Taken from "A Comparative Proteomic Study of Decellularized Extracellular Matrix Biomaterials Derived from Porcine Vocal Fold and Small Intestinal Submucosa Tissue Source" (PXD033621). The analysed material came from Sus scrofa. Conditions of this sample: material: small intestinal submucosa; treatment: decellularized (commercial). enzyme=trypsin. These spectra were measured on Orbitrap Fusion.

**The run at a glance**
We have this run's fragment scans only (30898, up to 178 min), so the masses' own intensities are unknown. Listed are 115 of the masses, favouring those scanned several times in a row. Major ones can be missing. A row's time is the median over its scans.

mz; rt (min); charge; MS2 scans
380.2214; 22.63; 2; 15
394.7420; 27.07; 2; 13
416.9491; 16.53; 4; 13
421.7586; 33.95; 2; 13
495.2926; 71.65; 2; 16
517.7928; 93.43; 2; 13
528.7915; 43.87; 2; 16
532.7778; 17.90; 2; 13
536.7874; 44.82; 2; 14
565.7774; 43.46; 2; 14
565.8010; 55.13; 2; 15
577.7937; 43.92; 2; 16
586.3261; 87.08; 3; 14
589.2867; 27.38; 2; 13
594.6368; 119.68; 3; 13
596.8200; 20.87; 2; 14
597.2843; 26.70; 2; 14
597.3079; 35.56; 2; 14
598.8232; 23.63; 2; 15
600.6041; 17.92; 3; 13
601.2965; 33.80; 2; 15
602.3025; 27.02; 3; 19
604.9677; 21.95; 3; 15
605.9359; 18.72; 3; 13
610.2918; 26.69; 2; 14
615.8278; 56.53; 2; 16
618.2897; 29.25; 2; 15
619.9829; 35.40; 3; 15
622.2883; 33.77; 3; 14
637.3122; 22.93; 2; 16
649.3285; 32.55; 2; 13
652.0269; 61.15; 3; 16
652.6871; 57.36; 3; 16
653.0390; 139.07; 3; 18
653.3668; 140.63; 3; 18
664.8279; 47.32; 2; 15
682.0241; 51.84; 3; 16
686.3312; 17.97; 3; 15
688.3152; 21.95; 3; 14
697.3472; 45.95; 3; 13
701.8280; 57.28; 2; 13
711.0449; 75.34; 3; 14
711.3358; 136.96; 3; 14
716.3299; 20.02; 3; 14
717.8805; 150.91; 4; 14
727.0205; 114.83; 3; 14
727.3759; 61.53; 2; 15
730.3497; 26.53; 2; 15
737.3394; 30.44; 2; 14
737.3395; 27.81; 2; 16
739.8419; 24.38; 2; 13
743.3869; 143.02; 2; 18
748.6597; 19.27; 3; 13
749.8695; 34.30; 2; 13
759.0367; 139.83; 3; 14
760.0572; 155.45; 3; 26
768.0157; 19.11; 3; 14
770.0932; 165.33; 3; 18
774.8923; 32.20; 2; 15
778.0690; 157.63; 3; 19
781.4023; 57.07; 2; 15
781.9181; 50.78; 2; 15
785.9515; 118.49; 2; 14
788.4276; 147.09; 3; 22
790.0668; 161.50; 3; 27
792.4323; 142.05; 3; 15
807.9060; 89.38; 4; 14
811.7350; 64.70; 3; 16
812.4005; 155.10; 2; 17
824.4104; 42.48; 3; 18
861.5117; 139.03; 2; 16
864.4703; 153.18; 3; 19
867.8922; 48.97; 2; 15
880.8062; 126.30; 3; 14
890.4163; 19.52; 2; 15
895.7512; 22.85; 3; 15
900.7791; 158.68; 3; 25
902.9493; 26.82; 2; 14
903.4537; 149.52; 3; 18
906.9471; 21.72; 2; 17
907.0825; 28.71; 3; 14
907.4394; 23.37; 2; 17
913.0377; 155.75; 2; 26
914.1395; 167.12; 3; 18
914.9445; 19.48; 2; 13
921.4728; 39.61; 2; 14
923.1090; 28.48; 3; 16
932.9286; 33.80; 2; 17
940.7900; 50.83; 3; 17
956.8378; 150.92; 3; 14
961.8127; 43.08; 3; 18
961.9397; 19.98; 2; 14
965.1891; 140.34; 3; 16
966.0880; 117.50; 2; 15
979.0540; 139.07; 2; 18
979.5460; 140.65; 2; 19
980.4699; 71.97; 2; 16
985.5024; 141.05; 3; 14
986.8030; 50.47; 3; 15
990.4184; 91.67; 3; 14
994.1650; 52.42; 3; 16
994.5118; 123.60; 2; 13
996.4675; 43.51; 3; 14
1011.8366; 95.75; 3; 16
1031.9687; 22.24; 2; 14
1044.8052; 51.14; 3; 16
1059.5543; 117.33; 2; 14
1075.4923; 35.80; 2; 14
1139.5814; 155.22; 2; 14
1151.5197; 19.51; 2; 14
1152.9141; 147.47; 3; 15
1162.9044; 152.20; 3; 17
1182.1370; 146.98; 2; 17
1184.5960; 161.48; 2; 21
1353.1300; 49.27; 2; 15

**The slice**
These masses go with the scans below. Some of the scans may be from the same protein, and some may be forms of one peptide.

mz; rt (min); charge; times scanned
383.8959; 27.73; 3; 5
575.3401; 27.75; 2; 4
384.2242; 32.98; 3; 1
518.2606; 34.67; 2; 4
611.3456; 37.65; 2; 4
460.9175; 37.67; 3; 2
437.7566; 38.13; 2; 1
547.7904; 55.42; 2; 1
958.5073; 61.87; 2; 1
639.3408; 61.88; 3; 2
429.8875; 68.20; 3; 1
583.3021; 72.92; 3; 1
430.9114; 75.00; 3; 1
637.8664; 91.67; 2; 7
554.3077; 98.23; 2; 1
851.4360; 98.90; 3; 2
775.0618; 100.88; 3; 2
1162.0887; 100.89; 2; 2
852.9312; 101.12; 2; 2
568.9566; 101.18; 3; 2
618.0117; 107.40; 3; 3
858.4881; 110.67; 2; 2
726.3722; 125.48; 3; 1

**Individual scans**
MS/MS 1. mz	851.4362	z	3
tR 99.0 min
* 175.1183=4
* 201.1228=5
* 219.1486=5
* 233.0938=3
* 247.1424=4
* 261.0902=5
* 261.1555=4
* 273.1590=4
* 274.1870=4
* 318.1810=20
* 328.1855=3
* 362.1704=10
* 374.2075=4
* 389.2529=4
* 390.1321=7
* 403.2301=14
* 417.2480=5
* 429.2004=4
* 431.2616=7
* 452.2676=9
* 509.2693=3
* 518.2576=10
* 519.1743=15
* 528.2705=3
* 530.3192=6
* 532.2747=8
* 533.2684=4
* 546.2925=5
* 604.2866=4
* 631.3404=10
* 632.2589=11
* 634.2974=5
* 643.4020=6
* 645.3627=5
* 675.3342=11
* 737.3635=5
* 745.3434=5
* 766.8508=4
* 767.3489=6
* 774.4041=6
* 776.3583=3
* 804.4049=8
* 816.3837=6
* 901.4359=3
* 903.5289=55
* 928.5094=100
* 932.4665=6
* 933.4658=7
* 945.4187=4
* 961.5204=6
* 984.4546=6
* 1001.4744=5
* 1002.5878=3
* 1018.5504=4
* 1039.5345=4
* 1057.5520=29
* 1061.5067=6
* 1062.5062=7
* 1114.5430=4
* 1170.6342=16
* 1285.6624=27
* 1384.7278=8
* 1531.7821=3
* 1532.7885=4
Leading candidate: M(diox)PEEILAEKDFNTVPYIVGINK, probability 90%
Source protein: Liver carboxylesterase (Q29550)
Peak identities: y8 903.5289; b4 519.1743; b5 632.2589; y8 2+ 452.2676; y4 431.2616; b3 390.1321; b7 816.3837; b13-NH3 2+ 767.3489; b2 261.0902; b6 745.3434; b8 945.4187; y2 261.1555; int(PYI) 374.2075; b13-H2O 2+ 766.8508; y9 1002.5878; a2 233.0938

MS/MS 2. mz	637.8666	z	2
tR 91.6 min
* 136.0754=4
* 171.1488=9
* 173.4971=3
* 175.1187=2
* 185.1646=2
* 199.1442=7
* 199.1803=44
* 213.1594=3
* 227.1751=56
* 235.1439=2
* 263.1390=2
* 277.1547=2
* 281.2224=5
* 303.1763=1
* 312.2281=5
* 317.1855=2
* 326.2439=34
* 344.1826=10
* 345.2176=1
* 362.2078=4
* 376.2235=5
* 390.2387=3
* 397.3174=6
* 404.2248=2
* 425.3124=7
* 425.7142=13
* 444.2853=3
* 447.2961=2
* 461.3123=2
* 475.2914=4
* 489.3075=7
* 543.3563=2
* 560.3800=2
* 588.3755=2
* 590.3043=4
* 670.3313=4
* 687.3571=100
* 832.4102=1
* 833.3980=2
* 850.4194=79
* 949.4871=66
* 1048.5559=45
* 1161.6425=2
Leading candidate: LLVVYPWTQR, probability 99%
Source protein: Hemoglobin subunit beta (HBB, P02067) (or a close relative)
Peak identities: y5 687.3571; y6 850.4194; y7 949.4871; b2 227.1751; y8 1048.5559; a2 199.1803; b3 326.2439; y6 2+ 425.7142; y5 2+ 344.1826; int(VV-CO) 171.1488; b4 425.3124; int(VV) 199.1442; a4 397.3174; int(LVV) 312.2281; imm. Y 136.0754; y4 590.3043; y5-NH3 670.3313; int(VVY) 362.2078; int(LVVY) 475.2914; int(LV) 213.1594; y6-NH3 833.3980; y1 175.1187; int(VY-CO) 235.1439; y3 404.2248; int(LV-CO) 185.1646; y9 1161.6425; a5 560.3800; b5 588.3755; int(VY) 263.1390; y6-H2O 832.4102; y2 303.1763

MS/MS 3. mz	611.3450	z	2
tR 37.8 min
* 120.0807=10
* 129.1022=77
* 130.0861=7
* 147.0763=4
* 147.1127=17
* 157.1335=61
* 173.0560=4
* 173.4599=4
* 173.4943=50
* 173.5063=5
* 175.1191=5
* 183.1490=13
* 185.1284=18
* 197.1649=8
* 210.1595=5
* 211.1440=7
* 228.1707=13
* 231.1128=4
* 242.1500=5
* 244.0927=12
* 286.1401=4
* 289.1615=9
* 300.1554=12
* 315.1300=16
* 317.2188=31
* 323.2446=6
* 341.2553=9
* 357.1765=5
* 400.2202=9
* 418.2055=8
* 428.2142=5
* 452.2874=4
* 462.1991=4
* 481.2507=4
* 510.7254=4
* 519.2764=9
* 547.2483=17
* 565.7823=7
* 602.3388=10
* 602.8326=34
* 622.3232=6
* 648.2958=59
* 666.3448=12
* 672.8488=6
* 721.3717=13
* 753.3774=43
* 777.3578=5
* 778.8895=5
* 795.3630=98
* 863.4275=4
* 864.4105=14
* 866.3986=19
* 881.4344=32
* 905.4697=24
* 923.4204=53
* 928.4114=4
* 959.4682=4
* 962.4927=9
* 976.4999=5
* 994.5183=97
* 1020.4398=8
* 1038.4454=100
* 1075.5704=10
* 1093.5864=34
Leading candidate: KVLQSFSDGLK, probability 99%
Source protein: Hemoglobin subunit beta (HBB, P02067) (or a close relative)
Peak identities: y9 994.5183; y1-H2O 129.1022; y7 753.3774; y10 1093.5864; p-NH3 2+ 602.8326; y8 881.4344; y3 317.2188; b8 905.4697; y1 147.1127; y8-NH3 864.4105; b2 228.1707; y6 666.3448; b10 1075.5704; p-H2O 2+ 602.3388; imm. F 120.0807; b9 962.4927; y5 519.2764; b3 341.2553; y1-NH3 130.0861; b2-NH3 211.1440; b3-H2O 323.2446; b2-H2O 210.1595; y9-H2O 976.4999; y8-H2O 863.4275; b4-NH3 452.2874; int(DGL) 286.1401
Likely co-fragmented peptide: ALDGAFTEENR, charge 2, m/z 611.79; its peaks: y1 175.1191; b2 185.1284; y2 289.1615; b3 300.1554; b4 357.1765; y3 418.2055; b5 428.2142; y4 547.2483; y5 648.2958; y6 795.3630; y7 866.3986; y8 923.4204; y9 1038.4454

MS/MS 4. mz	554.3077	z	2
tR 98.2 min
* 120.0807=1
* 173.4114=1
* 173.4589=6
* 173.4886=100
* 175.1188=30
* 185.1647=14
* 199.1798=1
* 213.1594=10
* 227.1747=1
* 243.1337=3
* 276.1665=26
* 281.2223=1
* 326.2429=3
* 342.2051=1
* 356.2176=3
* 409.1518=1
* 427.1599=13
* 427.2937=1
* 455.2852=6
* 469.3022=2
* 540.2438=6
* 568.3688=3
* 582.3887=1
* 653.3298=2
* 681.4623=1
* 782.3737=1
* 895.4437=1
Leading candidate: VLIEILC(triox)TR, probability 90%
Source protein: Annexin (ANXA7, A0A8D1H0T0)
Peak identities: y1 175.1188; y2 276.1665; a2 185.1647; y3 427.1599; b2 213.1594; b4 455.2852; y4 540.2438; int(IE) 243.1337; int(LIE) 356.2176; b5 568.3688; b3 326.2429; y5 653.3298; int(LIEI) 469.3022; int(LI-CO) 199.1798; int(LI) 227.1747; y6 782.3737; a4 427.2937; y3-H2O 409.1518

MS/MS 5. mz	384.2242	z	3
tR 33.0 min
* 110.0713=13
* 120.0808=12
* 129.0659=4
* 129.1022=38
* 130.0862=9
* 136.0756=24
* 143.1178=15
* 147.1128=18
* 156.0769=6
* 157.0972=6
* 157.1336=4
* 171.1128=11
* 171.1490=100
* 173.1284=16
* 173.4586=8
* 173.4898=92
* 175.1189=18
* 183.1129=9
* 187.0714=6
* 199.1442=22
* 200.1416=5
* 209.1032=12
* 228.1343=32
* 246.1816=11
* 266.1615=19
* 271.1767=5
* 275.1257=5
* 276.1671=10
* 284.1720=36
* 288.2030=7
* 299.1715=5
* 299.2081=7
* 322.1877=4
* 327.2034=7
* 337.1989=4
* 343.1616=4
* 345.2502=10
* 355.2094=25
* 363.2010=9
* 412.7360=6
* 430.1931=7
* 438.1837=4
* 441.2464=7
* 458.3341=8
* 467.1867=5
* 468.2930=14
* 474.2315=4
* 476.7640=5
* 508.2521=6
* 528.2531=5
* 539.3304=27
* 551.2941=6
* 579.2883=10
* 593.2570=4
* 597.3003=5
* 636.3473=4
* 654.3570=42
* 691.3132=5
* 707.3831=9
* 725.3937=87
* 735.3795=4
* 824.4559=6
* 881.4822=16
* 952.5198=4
Leading candidate: VVAGVAN(deam)ALAHK, probability 99%
Source protein: Hemoglobin subunit beta (HBB, P02067) (or a close relative)
Peak identities: a2 171.1490; y7 725.3937; y6 654.3570; y1-H2O 129.1022; y2 284.1720; int(VAG) 228.1343; y5 539.3304; y3 355.2094; b2 199.1442; y2-H2O 266.1615; y1 147.1128; y9 881.4822; int(VA-CO) 143.1178; y4 468.2930; imm. H 110.0713; int(AH) 209.1032; int(VA) 171.1128; y1-NH3 130.0862; y7 2+ 363.2010; y9 2+ 441.2464; b4 327.2034; a4 299.2081; y8 2+ 412.7360; int(GV) 157.0972; y8 824.4559; int(AN(deam)) 187.0714; int(AGVA) 299.1715; y10 2+ 476.7640; int(AG) 129.0659; int(GVAN(deam)) 343.1616; int(LAH) 322.1877; y10 952.5198; y3-H2O 337.1989

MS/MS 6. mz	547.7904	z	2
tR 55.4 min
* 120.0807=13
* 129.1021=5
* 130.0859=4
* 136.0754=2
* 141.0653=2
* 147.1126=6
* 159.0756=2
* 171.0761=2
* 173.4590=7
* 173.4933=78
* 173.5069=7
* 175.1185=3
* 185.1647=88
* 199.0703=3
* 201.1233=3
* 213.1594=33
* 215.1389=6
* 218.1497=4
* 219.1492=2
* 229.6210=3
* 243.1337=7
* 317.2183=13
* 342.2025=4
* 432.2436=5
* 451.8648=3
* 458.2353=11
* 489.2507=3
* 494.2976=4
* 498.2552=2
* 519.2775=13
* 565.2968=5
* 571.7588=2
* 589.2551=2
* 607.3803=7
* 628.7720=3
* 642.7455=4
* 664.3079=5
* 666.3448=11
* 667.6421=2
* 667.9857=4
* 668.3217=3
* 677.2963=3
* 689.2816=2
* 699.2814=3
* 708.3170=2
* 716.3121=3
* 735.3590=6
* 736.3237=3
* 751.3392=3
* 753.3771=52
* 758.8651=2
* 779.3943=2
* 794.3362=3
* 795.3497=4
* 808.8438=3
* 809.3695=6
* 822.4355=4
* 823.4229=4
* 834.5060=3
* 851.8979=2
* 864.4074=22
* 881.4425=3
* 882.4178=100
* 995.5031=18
Against scan 3, the neutral mass is about 127.11 Da lighter. The peaks in common include that scan's y1, y3, y5, y6 and y7.
Leading candidate: VLQ(deam)SFSDGLK, probability 99%
Source protein: Hemoglobin subunit beta (HBB, P02067) (or a close relative)
Peak identities: y8 882.4178; a2 185.1647; y7 753.3771; b2 213.1594; y8-H2O 864.4074; y9 995.5031; imm. F 120.0807; y3 317.2183; y5 519.2775; y6 666.3448; int(LQ(deam)) 243.1337; y7-H2O 735.3590; y1 147.1126; int(LQ(deam)-CO) 215.1389; y1-H2O 129.1021; y4 432.2436; b3 342.2025; y1-NH3 130.0859; y9-H2O 2+ 489.2507; y9 2+ 498.2552

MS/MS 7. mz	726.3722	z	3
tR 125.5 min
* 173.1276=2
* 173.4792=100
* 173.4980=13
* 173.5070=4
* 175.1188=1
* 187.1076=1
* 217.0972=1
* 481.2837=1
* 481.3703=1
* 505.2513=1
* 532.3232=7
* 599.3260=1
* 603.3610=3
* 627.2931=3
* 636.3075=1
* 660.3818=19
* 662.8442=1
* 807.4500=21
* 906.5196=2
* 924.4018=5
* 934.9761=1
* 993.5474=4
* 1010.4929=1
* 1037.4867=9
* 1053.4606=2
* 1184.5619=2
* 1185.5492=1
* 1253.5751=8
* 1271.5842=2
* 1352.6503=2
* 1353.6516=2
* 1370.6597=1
Leading candidate: TVIGDHGDEIFSVFGAPFLR, probability 90%
Source protein: a variant or close relative of Liver carboxylesterase (Q29550)
Peak identities: y7 807.4500; y6 660.3818; b10 1037.4867; b12-H2O 1253.5751; y4 532.3232; b9 924.4018; y9 993.5474; y5 603.3610; b12-H2O 2+ 627.2931; a2 173.1276; b11 1184.5619; b12 1271.5842; b13-H2O iso1 1353.6516; y8 906.5196; b13-H2O 1352.6503; b13 1370.6597; y1 175.1188; int(SV) 187.1076

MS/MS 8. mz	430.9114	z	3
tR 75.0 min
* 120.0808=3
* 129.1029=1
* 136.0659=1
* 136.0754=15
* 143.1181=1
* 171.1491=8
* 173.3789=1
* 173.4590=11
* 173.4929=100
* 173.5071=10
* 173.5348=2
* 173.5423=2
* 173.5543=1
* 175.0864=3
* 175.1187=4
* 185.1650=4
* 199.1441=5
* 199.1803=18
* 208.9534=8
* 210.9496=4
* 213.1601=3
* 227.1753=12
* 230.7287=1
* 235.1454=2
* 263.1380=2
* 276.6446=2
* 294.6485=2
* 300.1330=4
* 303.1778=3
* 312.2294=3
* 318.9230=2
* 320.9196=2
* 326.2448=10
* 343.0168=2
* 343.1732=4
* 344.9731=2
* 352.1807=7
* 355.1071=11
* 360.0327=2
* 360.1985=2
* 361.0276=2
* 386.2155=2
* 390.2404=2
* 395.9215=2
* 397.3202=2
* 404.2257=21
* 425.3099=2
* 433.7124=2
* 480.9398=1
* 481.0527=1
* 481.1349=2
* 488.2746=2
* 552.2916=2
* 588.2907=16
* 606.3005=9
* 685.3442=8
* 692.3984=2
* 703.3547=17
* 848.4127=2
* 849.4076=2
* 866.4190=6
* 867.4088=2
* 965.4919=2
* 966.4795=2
Against scan 2, the neutral mass is about 15.99 Da heavier. The peaks in common include scan 2's b2, b3, b4, y1, y2 and y3. Moved by the same mass, divided by the ion's charge: scan 2's y4 to 606.3005, y5 to 703.3547, y5 2+ to 352.1807, y6 to 866.4190, y6 2+ to 433.7124.
Leading candidate: LLVVYPW(ox)TQR, probability 75%
Source protein: Hemoglobin subunit beta (HBB, P02067) (or a close relative), if the peptide is right
Peak identities: y3 404.2257; a2 199.1803; y5 703.3547; y4-H2O 588.2907; imm. Y 136.0754; b2 227.1753; b3 326.2448; y4 606.3005; int(VV-CO) 171.1491; y5-H2O 685.3442; y5 2+ 352.1807; y6 866.4190; int(VV) 199.1441; int(LV-CO) 185.1650; y1 175.1187; int(PW(ox)) 300.1330; y5-H2O 2+ 343.1732; int(LV) 213.1601; y2 303.1778; int(LVV) 312.2294; y7 965.4919; int(VY-CO) 235.1454; b4 425.3099; y3-H2O 386.2155; y6-H2O 848.4127; a4 397.3202; y6 2+ 433.7124; int(VY) 263.1380; y4-H2O 2+ 294.6485

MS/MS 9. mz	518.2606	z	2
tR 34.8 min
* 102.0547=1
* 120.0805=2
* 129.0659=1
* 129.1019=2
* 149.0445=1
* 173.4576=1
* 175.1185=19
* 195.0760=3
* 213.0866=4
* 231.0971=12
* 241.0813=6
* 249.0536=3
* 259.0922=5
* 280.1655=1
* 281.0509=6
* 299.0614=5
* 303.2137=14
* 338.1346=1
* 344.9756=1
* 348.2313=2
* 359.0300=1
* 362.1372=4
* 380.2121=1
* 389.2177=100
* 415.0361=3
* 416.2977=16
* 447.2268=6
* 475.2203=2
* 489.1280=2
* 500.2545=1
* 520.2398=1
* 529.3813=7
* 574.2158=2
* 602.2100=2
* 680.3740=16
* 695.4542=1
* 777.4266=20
Leading candidate: EETEMLKR, probability 55%
Source protein: Ku domain-containing protein (A0A8D0VDX9), if the peptide is right
Peak identities: y6 2+ 389.2177; y6 777.4266; y1 175.1185; y3 416.2977; y2 303.2137; a2 231.0971; b2-H2O 241.0813; b2 259.0922; int(TEM) 362.1372; int(TEML) 475.2203; b5-H2O 602.2100; a1 102.0547; y6-H2O 2+ 380.2121

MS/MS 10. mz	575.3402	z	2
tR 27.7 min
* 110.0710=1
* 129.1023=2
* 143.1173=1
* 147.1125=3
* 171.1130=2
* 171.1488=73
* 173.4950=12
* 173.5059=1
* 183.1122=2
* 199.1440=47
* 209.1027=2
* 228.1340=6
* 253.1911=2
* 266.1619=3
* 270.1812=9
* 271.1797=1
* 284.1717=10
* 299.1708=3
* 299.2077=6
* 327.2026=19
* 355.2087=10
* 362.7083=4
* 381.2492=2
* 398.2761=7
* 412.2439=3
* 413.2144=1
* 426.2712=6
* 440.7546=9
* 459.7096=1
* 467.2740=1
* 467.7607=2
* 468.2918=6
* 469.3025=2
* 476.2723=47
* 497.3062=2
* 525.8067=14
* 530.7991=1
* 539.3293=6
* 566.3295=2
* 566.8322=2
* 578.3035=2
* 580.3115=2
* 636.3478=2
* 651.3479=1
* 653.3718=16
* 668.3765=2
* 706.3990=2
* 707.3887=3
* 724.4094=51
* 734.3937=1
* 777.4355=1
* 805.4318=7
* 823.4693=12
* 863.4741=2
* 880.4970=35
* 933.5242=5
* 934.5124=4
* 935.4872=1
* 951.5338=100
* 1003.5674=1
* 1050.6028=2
Against scan 5, the neutral mass is about 0.98 Da lighter. Recurring here: scan 5's b2, b4, y1, y2, y3, y4 and y5. Moved by the same mass, divided by the ion's charge: scan 5's y6 to 653.3718, y7 to 724.4094, y7 2+ to 362.7083, y8 2+ to 412.2439, y9 to 880.4970.
Leading candidate: VVAGVANALAHK, probability 99%
Source protein: Hemoglobin subunit beta (HBB, P02067) (or a close relative)
Peak identities: y10 951.5338; a2 171.1488; y7 724.4094; b2 199.1440; y10 2+ 476.2723; y9 880.4970; b4 327.2026; y6 653.3718; y11 2+ 525.8067; y2 284.1717; y3 355.2087; b3 270.1812; y9 2+ 440.7546; a5 398.2761; b5 426.2712; int(VAG) 228.1340; y4 468.2918; y5 539.3293; a4 299.2077; y10-NH3 934.5124; y7 2+ 362.7083; y2-H2O 266.1619; y1 147.1125; y8 2+ 412.2439; int(NAL) 299.1708; y7-NH3 707.3887; y11 1050.6028; y1-H2O 129.1023; y10-NH3 2+ 467.7607; int(VA) 171.1130; y9-NH3 863.4741; b6 497.3062; p-NH3 2+ 566.8322; int(AH) 209.1027; p-H2O 2+ 566.3295; y6-NH3 636.3478; b11 1003.5674; int(VA-CO) 143.1173; imm. H 110.0710

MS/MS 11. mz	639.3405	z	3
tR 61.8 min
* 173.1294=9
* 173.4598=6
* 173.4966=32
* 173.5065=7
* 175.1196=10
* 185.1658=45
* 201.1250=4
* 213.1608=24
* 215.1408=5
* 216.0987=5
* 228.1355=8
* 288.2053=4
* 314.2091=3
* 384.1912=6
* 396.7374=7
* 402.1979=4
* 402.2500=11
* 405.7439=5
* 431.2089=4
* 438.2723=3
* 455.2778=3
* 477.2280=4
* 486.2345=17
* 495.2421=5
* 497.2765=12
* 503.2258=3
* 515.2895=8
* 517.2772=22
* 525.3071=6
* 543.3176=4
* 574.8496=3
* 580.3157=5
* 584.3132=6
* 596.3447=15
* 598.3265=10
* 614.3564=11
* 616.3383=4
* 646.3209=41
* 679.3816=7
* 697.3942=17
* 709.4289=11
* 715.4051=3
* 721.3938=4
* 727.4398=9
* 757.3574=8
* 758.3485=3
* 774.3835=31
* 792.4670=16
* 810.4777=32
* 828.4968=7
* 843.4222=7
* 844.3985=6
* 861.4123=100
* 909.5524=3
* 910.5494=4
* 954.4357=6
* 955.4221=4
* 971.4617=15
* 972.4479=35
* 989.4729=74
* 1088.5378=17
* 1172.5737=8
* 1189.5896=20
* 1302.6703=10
Leading candidate: VLTGTAALTVQSQEDNLR, probability 99%
Source protein: Leukotriene A(4) hydrolase (LTA4H, A0A8D0PU24)
Peak identities: y7 861.4123; y8 989.4729; a2 185.1658; y5 646.3209; y8-NH3 972.4479; b9-H2O 810.4777; y6 774.3835; b2 213.1608; y4 517.2772; y10 1189.5896; y8-H2O 2+ 486.2345; y9 1088.5378; b7-H2O 596.3447; y8-H2O 971.4617; b8-H2O 709.4289; y3 402.2500; b7 614.3564; y11 1302.6703; y1 175.1196; int(TV-CO) 173.1294; b8 727.4398; int(VQ) 228.1355; y6-NH3 757.3574; y10-NH3 1172.5737; b9 828.4968; y16-H2O 2+ 843.4222; b6-H2O 525.3071; int(QS) 216.0987; int(LT) 215.1408; y8 2+ 495.2421; y2 288.2053; int(TV) 201.1250; b6 543.3176; y7 2+ 431.2089; b3 314.2091; b10-H2O 909.5524

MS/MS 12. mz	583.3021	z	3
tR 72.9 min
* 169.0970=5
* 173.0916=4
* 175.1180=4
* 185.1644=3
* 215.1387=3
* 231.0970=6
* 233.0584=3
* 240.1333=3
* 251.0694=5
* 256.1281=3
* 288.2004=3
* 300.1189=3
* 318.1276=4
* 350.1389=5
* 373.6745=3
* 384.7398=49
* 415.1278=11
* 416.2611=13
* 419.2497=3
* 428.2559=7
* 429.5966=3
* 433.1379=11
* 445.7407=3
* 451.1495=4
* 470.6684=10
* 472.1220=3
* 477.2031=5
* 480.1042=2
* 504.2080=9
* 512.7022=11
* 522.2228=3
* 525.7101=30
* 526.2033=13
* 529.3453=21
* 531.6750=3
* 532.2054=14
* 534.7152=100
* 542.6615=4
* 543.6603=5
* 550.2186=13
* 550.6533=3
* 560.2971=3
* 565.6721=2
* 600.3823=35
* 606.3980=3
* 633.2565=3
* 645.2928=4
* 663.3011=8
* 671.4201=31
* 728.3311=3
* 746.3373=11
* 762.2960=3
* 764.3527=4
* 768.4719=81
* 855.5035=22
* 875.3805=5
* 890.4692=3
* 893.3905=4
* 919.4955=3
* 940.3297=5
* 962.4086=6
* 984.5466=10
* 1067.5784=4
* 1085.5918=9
Leading candidate: EASM(diox)VITESPAALQLR, probability 85%
Source protein: Erythrocyte band 7 integral membrane protein isoform a (STOM_tv1, K9J6J2)
Peak identities: y7 768.4719; y7 2+ 384.7398; y5 600.3823; y6 671.4201; y8 855.5035; y4 529.3453; b5-H2O 532.2054; b5 550.2186; y3 416.2611; b4-H2O 433.1379; b7-H2O 746.3373; y9 984.5466; y10 1085.5918; b6 663.3011; y8 2+ 428.2559; b9-H2O 962.4086; int(TE) 231.0970; b8-H2O 875.3805; int(SM(diox)) 251.0694; int(SM(diox)V) 350.1389; int(PA) 169.0970; b4 451.1495; b8 893.3905; b7 764.3527; b6-H2O 645.2928; y10-H2O 1067.5784; int(TES) 318.1276; a2 173.0916; y1 175.1180; int(SPA) 256.1281; y2 288.2004; int(TES-H2O) 300.1189; a5 522.2228; int(IT) 215.1387; int(SM(diox)-H2O) 233.0584; int(PAA) 240.1333; y8-H2O 2+ 419.2497

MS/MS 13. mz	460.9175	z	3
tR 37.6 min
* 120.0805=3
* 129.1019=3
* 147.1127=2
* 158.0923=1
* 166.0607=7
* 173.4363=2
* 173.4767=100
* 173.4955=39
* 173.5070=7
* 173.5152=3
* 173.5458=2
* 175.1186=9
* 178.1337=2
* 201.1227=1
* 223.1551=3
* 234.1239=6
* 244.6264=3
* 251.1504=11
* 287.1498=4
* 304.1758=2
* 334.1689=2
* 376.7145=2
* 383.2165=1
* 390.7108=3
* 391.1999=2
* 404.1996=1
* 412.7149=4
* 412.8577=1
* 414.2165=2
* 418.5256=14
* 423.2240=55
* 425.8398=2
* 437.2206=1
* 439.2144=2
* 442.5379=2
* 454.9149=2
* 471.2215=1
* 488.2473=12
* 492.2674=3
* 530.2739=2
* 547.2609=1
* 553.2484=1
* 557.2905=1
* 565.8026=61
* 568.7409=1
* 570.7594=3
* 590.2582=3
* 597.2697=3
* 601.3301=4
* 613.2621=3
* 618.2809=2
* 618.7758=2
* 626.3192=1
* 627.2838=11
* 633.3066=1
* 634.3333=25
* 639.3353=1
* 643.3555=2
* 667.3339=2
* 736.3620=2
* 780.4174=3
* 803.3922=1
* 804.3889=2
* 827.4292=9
Leading candidate: IHFRPELPSER, probability 99%
Source protein: Amine oxidase [flavin-containing] A (MAOA, Q6Q2J0)
Peak identities: y9 2+ 565.8026; y10 3+ 423.2240; y10 2+ 634.3333; y4 488.2473; b2 251.1504; y7 827.4292; y1 175.1186; y5 601.3301; y4 2+ 244.6264; a2 223.1551; imm. F 120.0805; b6 2+ 390.7108; y8 2+ 492.2674; b6 780.4174; int(FRPE) 530.2739; y7 2+ 414.2165; p-H2O 3+ 454.9149; y9-NH3 2+ 557.2905; y4-NH3 471.2215; y1-NH3 158.0923

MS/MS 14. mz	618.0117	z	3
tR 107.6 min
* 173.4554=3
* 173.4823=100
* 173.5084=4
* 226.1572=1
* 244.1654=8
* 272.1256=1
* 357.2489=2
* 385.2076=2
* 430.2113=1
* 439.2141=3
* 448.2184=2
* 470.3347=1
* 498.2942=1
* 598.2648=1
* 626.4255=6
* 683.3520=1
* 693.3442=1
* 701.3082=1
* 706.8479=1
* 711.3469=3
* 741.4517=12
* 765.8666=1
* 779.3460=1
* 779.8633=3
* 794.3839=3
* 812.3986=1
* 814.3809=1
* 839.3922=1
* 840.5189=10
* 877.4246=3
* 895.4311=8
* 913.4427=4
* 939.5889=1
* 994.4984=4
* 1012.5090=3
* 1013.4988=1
Leading candidate: ESHPFLTTVVDGVLLPK, probability 99%
Source protein: a variant or close relative of Liver carboxylesterase (Q29550)
Peak identities: y7 741.4517; y8 840.5189; b8-H2O 895.4311; y2 244.1654; y6 626.4255; b9-H2O 994.4984; b8 913.4427; b7-H2O 794.3839; b9 1012.5090; b6 711.3469; b8-H2O 2+ 448.2184; int(DGVL) 385.2076; y3 357.2489; b7 812.3986; b6-H2O 693.3442; int(VDG) 272.1256; y2-H2O 226.1572; y9 939.5889; y4 470.3347; a6 683.3520; b5 598.2648

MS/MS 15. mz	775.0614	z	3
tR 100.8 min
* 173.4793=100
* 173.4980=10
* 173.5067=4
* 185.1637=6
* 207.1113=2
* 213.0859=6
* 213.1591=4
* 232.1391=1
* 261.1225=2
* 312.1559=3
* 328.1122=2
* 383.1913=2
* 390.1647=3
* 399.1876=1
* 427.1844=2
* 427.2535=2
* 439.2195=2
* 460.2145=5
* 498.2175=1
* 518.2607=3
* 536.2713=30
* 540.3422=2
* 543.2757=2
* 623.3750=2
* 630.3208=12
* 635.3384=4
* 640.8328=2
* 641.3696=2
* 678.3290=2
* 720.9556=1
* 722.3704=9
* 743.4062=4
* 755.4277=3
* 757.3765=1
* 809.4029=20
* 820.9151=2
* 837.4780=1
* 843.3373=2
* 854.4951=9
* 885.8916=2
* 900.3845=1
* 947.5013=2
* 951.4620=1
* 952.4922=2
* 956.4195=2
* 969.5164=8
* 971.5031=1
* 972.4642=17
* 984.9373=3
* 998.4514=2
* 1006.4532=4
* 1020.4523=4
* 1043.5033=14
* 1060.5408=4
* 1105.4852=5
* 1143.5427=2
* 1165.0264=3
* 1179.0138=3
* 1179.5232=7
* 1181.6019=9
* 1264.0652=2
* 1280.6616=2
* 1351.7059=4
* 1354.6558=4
Leading candidate: LVVDLTNVDPDVAYSSVPYEK, probability 99%
Source protein: Leukotriene A(4) hydrolase (LTA4H, A0A8D0PU24)
Peak identities: y4 536.2713; y7 809.4029; y8 972.4642; y9 1043.5033; y6 722.3704; b11 1181.6019; b8 854.4951; b9 969.5164; int(DP) 213.0859; a2 185.1637; y5 635.3384; b2 213.1591; y12 1354.6558; b13 1351.7059; int(PYE) 390.1647; int(VDP) 312.1559; b7 755.4277; y4-H2O 518.2607; b4 427.2535; b9-NH3 952.4922; b6-H2O 623.3750; b12 1280.6616; int(DPD) 328.1122; y3 439.2195; int(PDVA) 383.1913; int(VDPD) 427.1844; b5 540.3422; int(PY) 261.1225

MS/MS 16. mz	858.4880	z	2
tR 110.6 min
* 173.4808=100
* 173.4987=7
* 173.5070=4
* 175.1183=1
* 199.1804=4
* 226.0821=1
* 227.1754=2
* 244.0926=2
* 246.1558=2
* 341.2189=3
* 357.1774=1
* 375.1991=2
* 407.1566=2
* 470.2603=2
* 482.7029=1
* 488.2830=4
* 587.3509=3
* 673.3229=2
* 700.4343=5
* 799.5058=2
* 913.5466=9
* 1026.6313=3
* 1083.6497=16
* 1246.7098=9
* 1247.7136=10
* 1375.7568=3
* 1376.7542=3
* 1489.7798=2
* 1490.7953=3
Leading candidate: LLNEYGINVLVLEAR, probability 99%
Source protein: Amine oxidase [flavin-containing] A (MAOA, Q6Q2J0)
Peak identities: y10 1083.6497; y11 iso1 1247.7136; y8 913.5466; y11 1246.7098; y6 700.4343; y4 488.2830; a2 199.1804; y12 iso1 1376.7542; y9 1026.6313; y12 1375.7568; y5 587.3509; b3 341.2189; y2 246.1558; b4 470.2603; y7 799.5058; int(NEY) 407.1566; b2 227.1754; y3 375.1991; b6-NH3 673.3229; y1 175.1183; int(LNE) 357.1774

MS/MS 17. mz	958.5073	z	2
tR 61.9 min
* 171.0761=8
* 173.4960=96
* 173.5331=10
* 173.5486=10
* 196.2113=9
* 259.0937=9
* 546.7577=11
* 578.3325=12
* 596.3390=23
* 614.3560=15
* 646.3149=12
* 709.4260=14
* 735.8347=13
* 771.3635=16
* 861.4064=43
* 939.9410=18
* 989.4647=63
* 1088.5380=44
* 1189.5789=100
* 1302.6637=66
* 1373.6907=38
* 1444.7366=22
The same neutral mass as scan 11, in a different charge state and at about the same time. The peaks in common include that scan's b7, y5, y7, y8, y9, y10 and y11.
Leading candidate: VLTGTAALTVQSQEDNLR, probability 90%
Source protein: Leukotriene A(4) hydrolase (LTA4H, A0A8D0PU24)
Peak identities: y10 1189.5789; y11 1302.6637; y8 989.4647; y9 1088.5380; y7 861.4064; y12 1373.6907; b7-H2O 596.3390; y13 1444.7366; b7 614.3560; b8-H2O 709.4260; y5 646.3149

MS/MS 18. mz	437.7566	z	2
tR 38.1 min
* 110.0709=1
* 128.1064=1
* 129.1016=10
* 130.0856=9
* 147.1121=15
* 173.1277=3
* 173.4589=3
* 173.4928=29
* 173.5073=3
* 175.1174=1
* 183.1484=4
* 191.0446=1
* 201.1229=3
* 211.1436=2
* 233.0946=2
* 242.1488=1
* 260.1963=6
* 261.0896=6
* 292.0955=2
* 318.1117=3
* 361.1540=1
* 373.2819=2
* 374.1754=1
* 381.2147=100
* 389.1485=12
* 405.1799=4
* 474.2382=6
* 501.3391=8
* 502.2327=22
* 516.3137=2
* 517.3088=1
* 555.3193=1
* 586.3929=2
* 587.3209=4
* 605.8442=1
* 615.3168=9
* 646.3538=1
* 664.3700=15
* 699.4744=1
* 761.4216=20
Leading candidate: LPM(diox)GAIIK, probability 90%
Source protein: Amine oxidase [flavin-containing] A (MAOA, Q6Q2J0)
Peak identities: y7 2+ 381.2147; b5 502.2327; y7 761.4216; y1 147.1121; y6 664.3700; int(PM(diox)GA) 389.1485; y1-H2O 129.1016; y1-NH3 130.0856; b6 615.3168; y5 501.3391; a5 474.2382; int(PM(diox)) 261.0896; y2 260.1963; int(M(diox)GAI) 405.1799; a6 587.3209; a2 183.1484; int(PM(diox)G) 318.1117; int(M(diox)GA) 292.0955; int(PM(diox)-CO) 233.0946; y3 373.2819; b2 211.1436; int(GAI) 242.1488; b3 374.1754

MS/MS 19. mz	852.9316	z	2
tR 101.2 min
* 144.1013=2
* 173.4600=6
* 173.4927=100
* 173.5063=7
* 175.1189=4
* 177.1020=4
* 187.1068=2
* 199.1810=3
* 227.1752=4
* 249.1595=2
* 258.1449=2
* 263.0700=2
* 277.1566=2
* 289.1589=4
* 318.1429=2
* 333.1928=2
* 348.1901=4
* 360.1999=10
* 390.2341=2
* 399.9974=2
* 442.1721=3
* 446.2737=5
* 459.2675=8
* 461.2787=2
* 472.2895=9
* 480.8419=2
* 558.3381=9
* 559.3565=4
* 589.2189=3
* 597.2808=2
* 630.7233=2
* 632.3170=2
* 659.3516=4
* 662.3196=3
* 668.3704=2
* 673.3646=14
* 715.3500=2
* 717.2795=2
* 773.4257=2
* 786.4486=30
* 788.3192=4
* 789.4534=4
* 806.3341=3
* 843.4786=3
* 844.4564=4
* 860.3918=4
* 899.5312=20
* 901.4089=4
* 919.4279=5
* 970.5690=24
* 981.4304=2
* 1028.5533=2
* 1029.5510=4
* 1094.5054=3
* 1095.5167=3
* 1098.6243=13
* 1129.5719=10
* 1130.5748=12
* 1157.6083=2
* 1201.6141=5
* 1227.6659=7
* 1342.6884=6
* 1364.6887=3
Leading candidate: GFGTDEQAIIDVVANR, probability 99%
Source protein: Annexin (ANXA7, A0A8D1H0T0)
Peak identities: y7 786.4486; y9 970.5690; y8 899.5312; y6 673.3646; y10 1098.6243; y3 360.1999; y5 558.3381; y4 459.2675; y11 1227.6659; y12 1342.6884; b9 919.4279; y1 175.1189; int(II) 227.1752; a2 177.1020; b9-H2O 901.4089; b8-H2O 788.3192; y2 289.1589; int(II-CO) 199.1810; b6-H2O 589.2189; b8 806.3341; b7-H2O 717.2795

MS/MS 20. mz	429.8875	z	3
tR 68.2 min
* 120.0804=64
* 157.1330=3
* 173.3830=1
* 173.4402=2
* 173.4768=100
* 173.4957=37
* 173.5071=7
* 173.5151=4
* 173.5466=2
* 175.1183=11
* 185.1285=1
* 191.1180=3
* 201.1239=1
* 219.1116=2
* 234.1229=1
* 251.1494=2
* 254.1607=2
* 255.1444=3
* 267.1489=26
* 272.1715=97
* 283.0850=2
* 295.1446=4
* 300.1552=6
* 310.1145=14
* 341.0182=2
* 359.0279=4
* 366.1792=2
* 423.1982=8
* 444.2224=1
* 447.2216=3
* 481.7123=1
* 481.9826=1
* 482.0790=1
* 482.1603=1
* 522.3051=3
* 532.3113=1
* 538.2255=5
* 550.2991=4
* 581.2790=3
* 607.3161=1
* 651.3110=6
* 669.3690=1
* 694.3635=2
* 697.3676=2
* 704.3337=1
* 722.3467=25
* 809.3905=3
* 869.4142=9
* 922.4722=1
Leading candidate: FFALDLHGDPR, probability 99%
Source protein: a variant or close relative of Liver carboxylesterase (Q29550)
Peak identities: y2 272.1715; imm. F 120.0804; a2 267.1489; int(HGD) 310.1145; y1 175.1183; int(DLHG) 423.1982; int(ALD) 300.1552; b2 295.1446; int(AL-CO) 157.1330; y7 809.3905; int(FA-CO) 191.1180; int(FALD) 447.2216; y2-NH3 255.1444; y5 581.2790; b3 366.1792; y2-H2O 254.1607; int(FA) 219.1116; int(LH) 251.1494; y6 694.3635; y4 444.2224; y8 922.4722; int(AL) 185.1285

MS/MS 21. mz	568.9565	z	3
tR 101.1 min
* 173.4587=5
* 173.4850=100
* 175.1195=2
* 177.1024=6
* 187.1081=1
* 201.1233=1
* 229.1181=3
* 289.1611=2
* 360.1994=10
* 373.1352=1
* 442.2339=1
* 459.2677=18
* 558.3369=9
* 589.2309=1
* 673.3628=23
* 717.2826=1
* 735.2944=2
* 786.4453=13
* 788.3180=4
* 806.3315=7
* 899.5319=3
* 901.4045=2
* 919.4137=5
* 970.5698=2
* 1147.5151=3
The same neutral mass as scan 19, in a different charge state and at about the same time. Shared peaks include that scan's y2, y3, y4, y5, y6, y7, y8 and y9.
Leading candidate: GFGTDEQAIIDVVANR, probability 99%
Source protein: Annexin (ANXA7, A0A8D1H0T0)
Peak identities: y6 673.3628; y4 459.2677; y7 786.4453; y3 360.1994; y5 558.3369; b8 806.3315; a2 177.1024; b9 919.4137; b8-H2O 788.3180; int(ID) 229.1181; b11 1147.5151; y8 899.5319; b7 735.2944; b9-H2O 901.4045; y2 289.1611; y1 175.1195; y9 970.5698; int(ID-CO) 201.1233; b6-H2O 589.2309; int(DEQ) 373.1352; b7-H2O 717.2826

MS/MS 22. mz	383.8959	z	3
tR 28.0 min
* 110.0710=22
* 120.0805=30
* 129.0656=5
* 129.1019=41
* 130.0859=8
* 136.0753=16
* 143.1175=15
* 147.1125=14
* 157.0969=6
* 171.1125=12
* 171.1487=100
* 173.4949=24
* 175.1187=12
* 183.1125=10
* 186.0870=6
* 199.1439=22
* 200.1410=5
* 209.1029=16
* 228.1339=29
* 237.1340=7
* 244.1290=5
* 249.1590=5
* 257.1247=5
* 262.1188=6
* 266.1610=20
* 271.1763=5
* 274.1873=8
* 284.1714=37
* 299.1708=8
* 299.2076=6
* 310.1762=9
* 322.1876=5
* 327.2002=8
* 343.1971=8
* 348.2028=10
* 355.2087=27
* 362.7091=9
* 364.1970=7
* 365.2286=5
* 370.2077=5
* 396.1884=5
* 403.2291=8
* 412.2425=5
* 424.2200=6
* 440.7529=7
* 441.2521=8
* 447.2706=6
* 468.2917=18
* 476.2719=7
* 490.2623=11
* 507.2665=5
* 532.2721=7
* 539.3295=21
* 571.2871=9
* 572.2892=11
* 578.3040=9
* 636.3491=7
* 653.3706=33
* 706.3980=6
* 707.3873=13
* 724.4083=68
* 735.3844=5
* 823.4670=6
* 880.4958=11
The same neutral mass as scan 10, at another charge and at about the same time. The peaks in common include that scan's y5, y6, y7, y7 2+, y8 2+, y9, y9 2+ and y10 2+.
Leading candidate: VVAGVANALAHK, probability 99%
Source protein: Hemoglobin subunit beta (HBB, P02067) (or a close relative)
Peak identities: a2 171.1487; y7 724.4083; y1-H2O 129.1019; y2 284.1714; y6 653.3706; int(VAG) 228.1339; y3 355.2087; b2 199.1439; imm. H 110.0710; y5 539.3295; y2-H2O 266.1610; y4 468.2917; int(AH) 209.1029; int(VA-CO) 143.1175; y1 147.1125; y7-NH3 707.3873; int(VA) 171.1125; y9 880.4958; y7 2+ 362.7091; b4 327.2002; int(NAL) 299.1708; y1-NH3 130.0859; y9 2+ iso1 441.2521; y6-NH3 636.3491; y10 2+ 476.2719; y9 2+ 440.7529; int(GV) 157.0969; int(AN) 186.0870; a4 299.2076; y8 2+ 412.2425; int(LAH) 322.1876; int(ANAL) 370.2077; int(ANA) 257.1247; int(AG) 129.0656

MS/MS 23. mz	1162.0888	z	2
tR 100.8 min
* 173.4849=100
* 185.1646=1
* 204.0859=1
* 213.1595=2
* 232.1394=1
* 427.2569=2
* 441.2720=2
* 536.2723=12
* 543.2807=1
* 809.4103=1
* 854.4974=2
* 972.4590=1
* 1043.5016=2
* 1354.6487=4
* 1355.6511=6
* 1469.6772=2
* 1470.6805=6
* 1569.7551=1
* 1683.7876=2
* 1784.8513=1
The same neutral mass as scan 15, in a different charge state and at about the same time. Shared peaks include scan 15's b2, b4, b8, y4, y7, y8, y9 and y12.
Leading candidate: LVVDLTNVDPDVAYSSVPYEK, probability 90%
Source protein: Leukotriene A(4) hydrolase (LTA4H, A0A8D0PU24)
Peak identities: y4 536.2723; y12 iso1 1355.6511; y12 1354.6487; y13 1469.6772; b4 427.2569; b2 213.1595; y9 1043.5016; b8 854.4974; y7 809.4103; y8 972.4590; a2 185.1646

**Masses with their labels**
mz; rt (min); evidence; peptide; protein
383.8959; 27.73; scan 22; VVAGVANALAHK; HBB (or a close relative)
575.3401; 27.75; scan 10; VVAGVANALAHK; HBB (or a close relative)
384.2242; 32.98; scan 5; VVAGVAN(deam)ALAHK; HBB (or a close relative)
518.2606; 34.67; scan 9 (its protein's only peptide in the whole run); EETEMLKR (uncertain); Ku domain-containing protein (A0A8D0VDX9), if the peptide is right (rests on one peptide)
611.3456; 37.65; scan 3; KVLQSFSDGLK; HBB (or a close relative)
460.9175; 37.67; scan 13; IHFRPELPSER; MAOA
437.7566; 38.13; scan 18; LPM(diox)GAIIK; MAOA
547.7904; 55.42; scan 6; VLQ(deam)SFSDGLK; HBB (or a close relative)
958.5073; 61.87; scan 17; VLTGTAALTVQSQEDNLR; LTA4H
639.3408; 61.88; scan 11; VLTGTAALTVQSQEDNLR; LTA4H
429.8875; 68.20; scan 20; FFALDLHGDPR; a variant or close relative of Liver carboxylesterase (Q29550)
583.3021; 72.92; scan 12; EASM(diox)VITESPAALQLR; Erythrocyte band 7 integral membrane protein isoform a (K9J6J2)
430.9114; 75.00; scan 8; LLVVYPW(ox)TQR (uncertain); HBB (or a close relative), if the peptide is right
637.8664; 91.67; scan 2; LLVVYPWTQR; HBB (or a close relative)
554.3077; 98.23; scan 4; VLIEILC(triox)TR; ANXA7
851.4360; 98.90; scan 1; M(diox)PEEILAEKDFNTVPYIVGINK; Liver carboxylesterase (Q29550)
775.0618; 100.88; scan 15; LVVDLTNVDPDVAYSSVPYEK; LTA4H
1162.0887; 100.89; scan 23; LVVDLTNVDPDVAYSSVPYEK; LTA4H
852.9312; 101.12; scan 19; GFGTDEQAIIDVVANR; ANXA7
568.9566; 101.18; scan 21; GFGTDEQAIIDVVANR; ANXA7
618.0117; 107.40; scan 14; ESHPFLTTVVDGVLLPK; a variant or close relative of Liver carboxylesterase (Q29550)
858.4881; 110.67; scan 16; LLNEYGINVLVLEAR; MAOA
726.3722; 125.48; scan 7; TVIGDHGDEIFSVFGAPFLR; a variant or close relative of Liver carboxylesterase (Q29550)

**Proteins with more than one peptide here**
- Scans 1, 7, 14 and 20: 4 peptides of Liver carboxylesterase (Q29550) or of its close relatives.
- Scans 2, 3, 5, 6, 10 and 22: 4 peptides of Hemoglobin subunit beta (HBB, P02067). These scans cover residues 32-41, 67-77 and 134-145 of its 147 residues. 1 of the peptides could also come from a close relative. Scan 8 may belong here too.
- Scans 4, 19 and 21: 2 peptides of Annexin (ANXA7, A0A8D1H0T0). These scans cover residues 278-293 and 357-365 of its 566 residues.
- Scans 11, 15, 17 and 23: 2 peptides of Leukotriene A(4) hydrolase (LTA4H, A0A8D0PU24). These scans cover residues 34-51 and 367-387 of its 612 residues.
- Scans 13, 16 and 18: 3 peptides of Amine oxidase [flavin-containing] A (MAOA, Q6Q2J0). These scans cover residues 31-45, 281-291 and 298-305 of its 527 residues.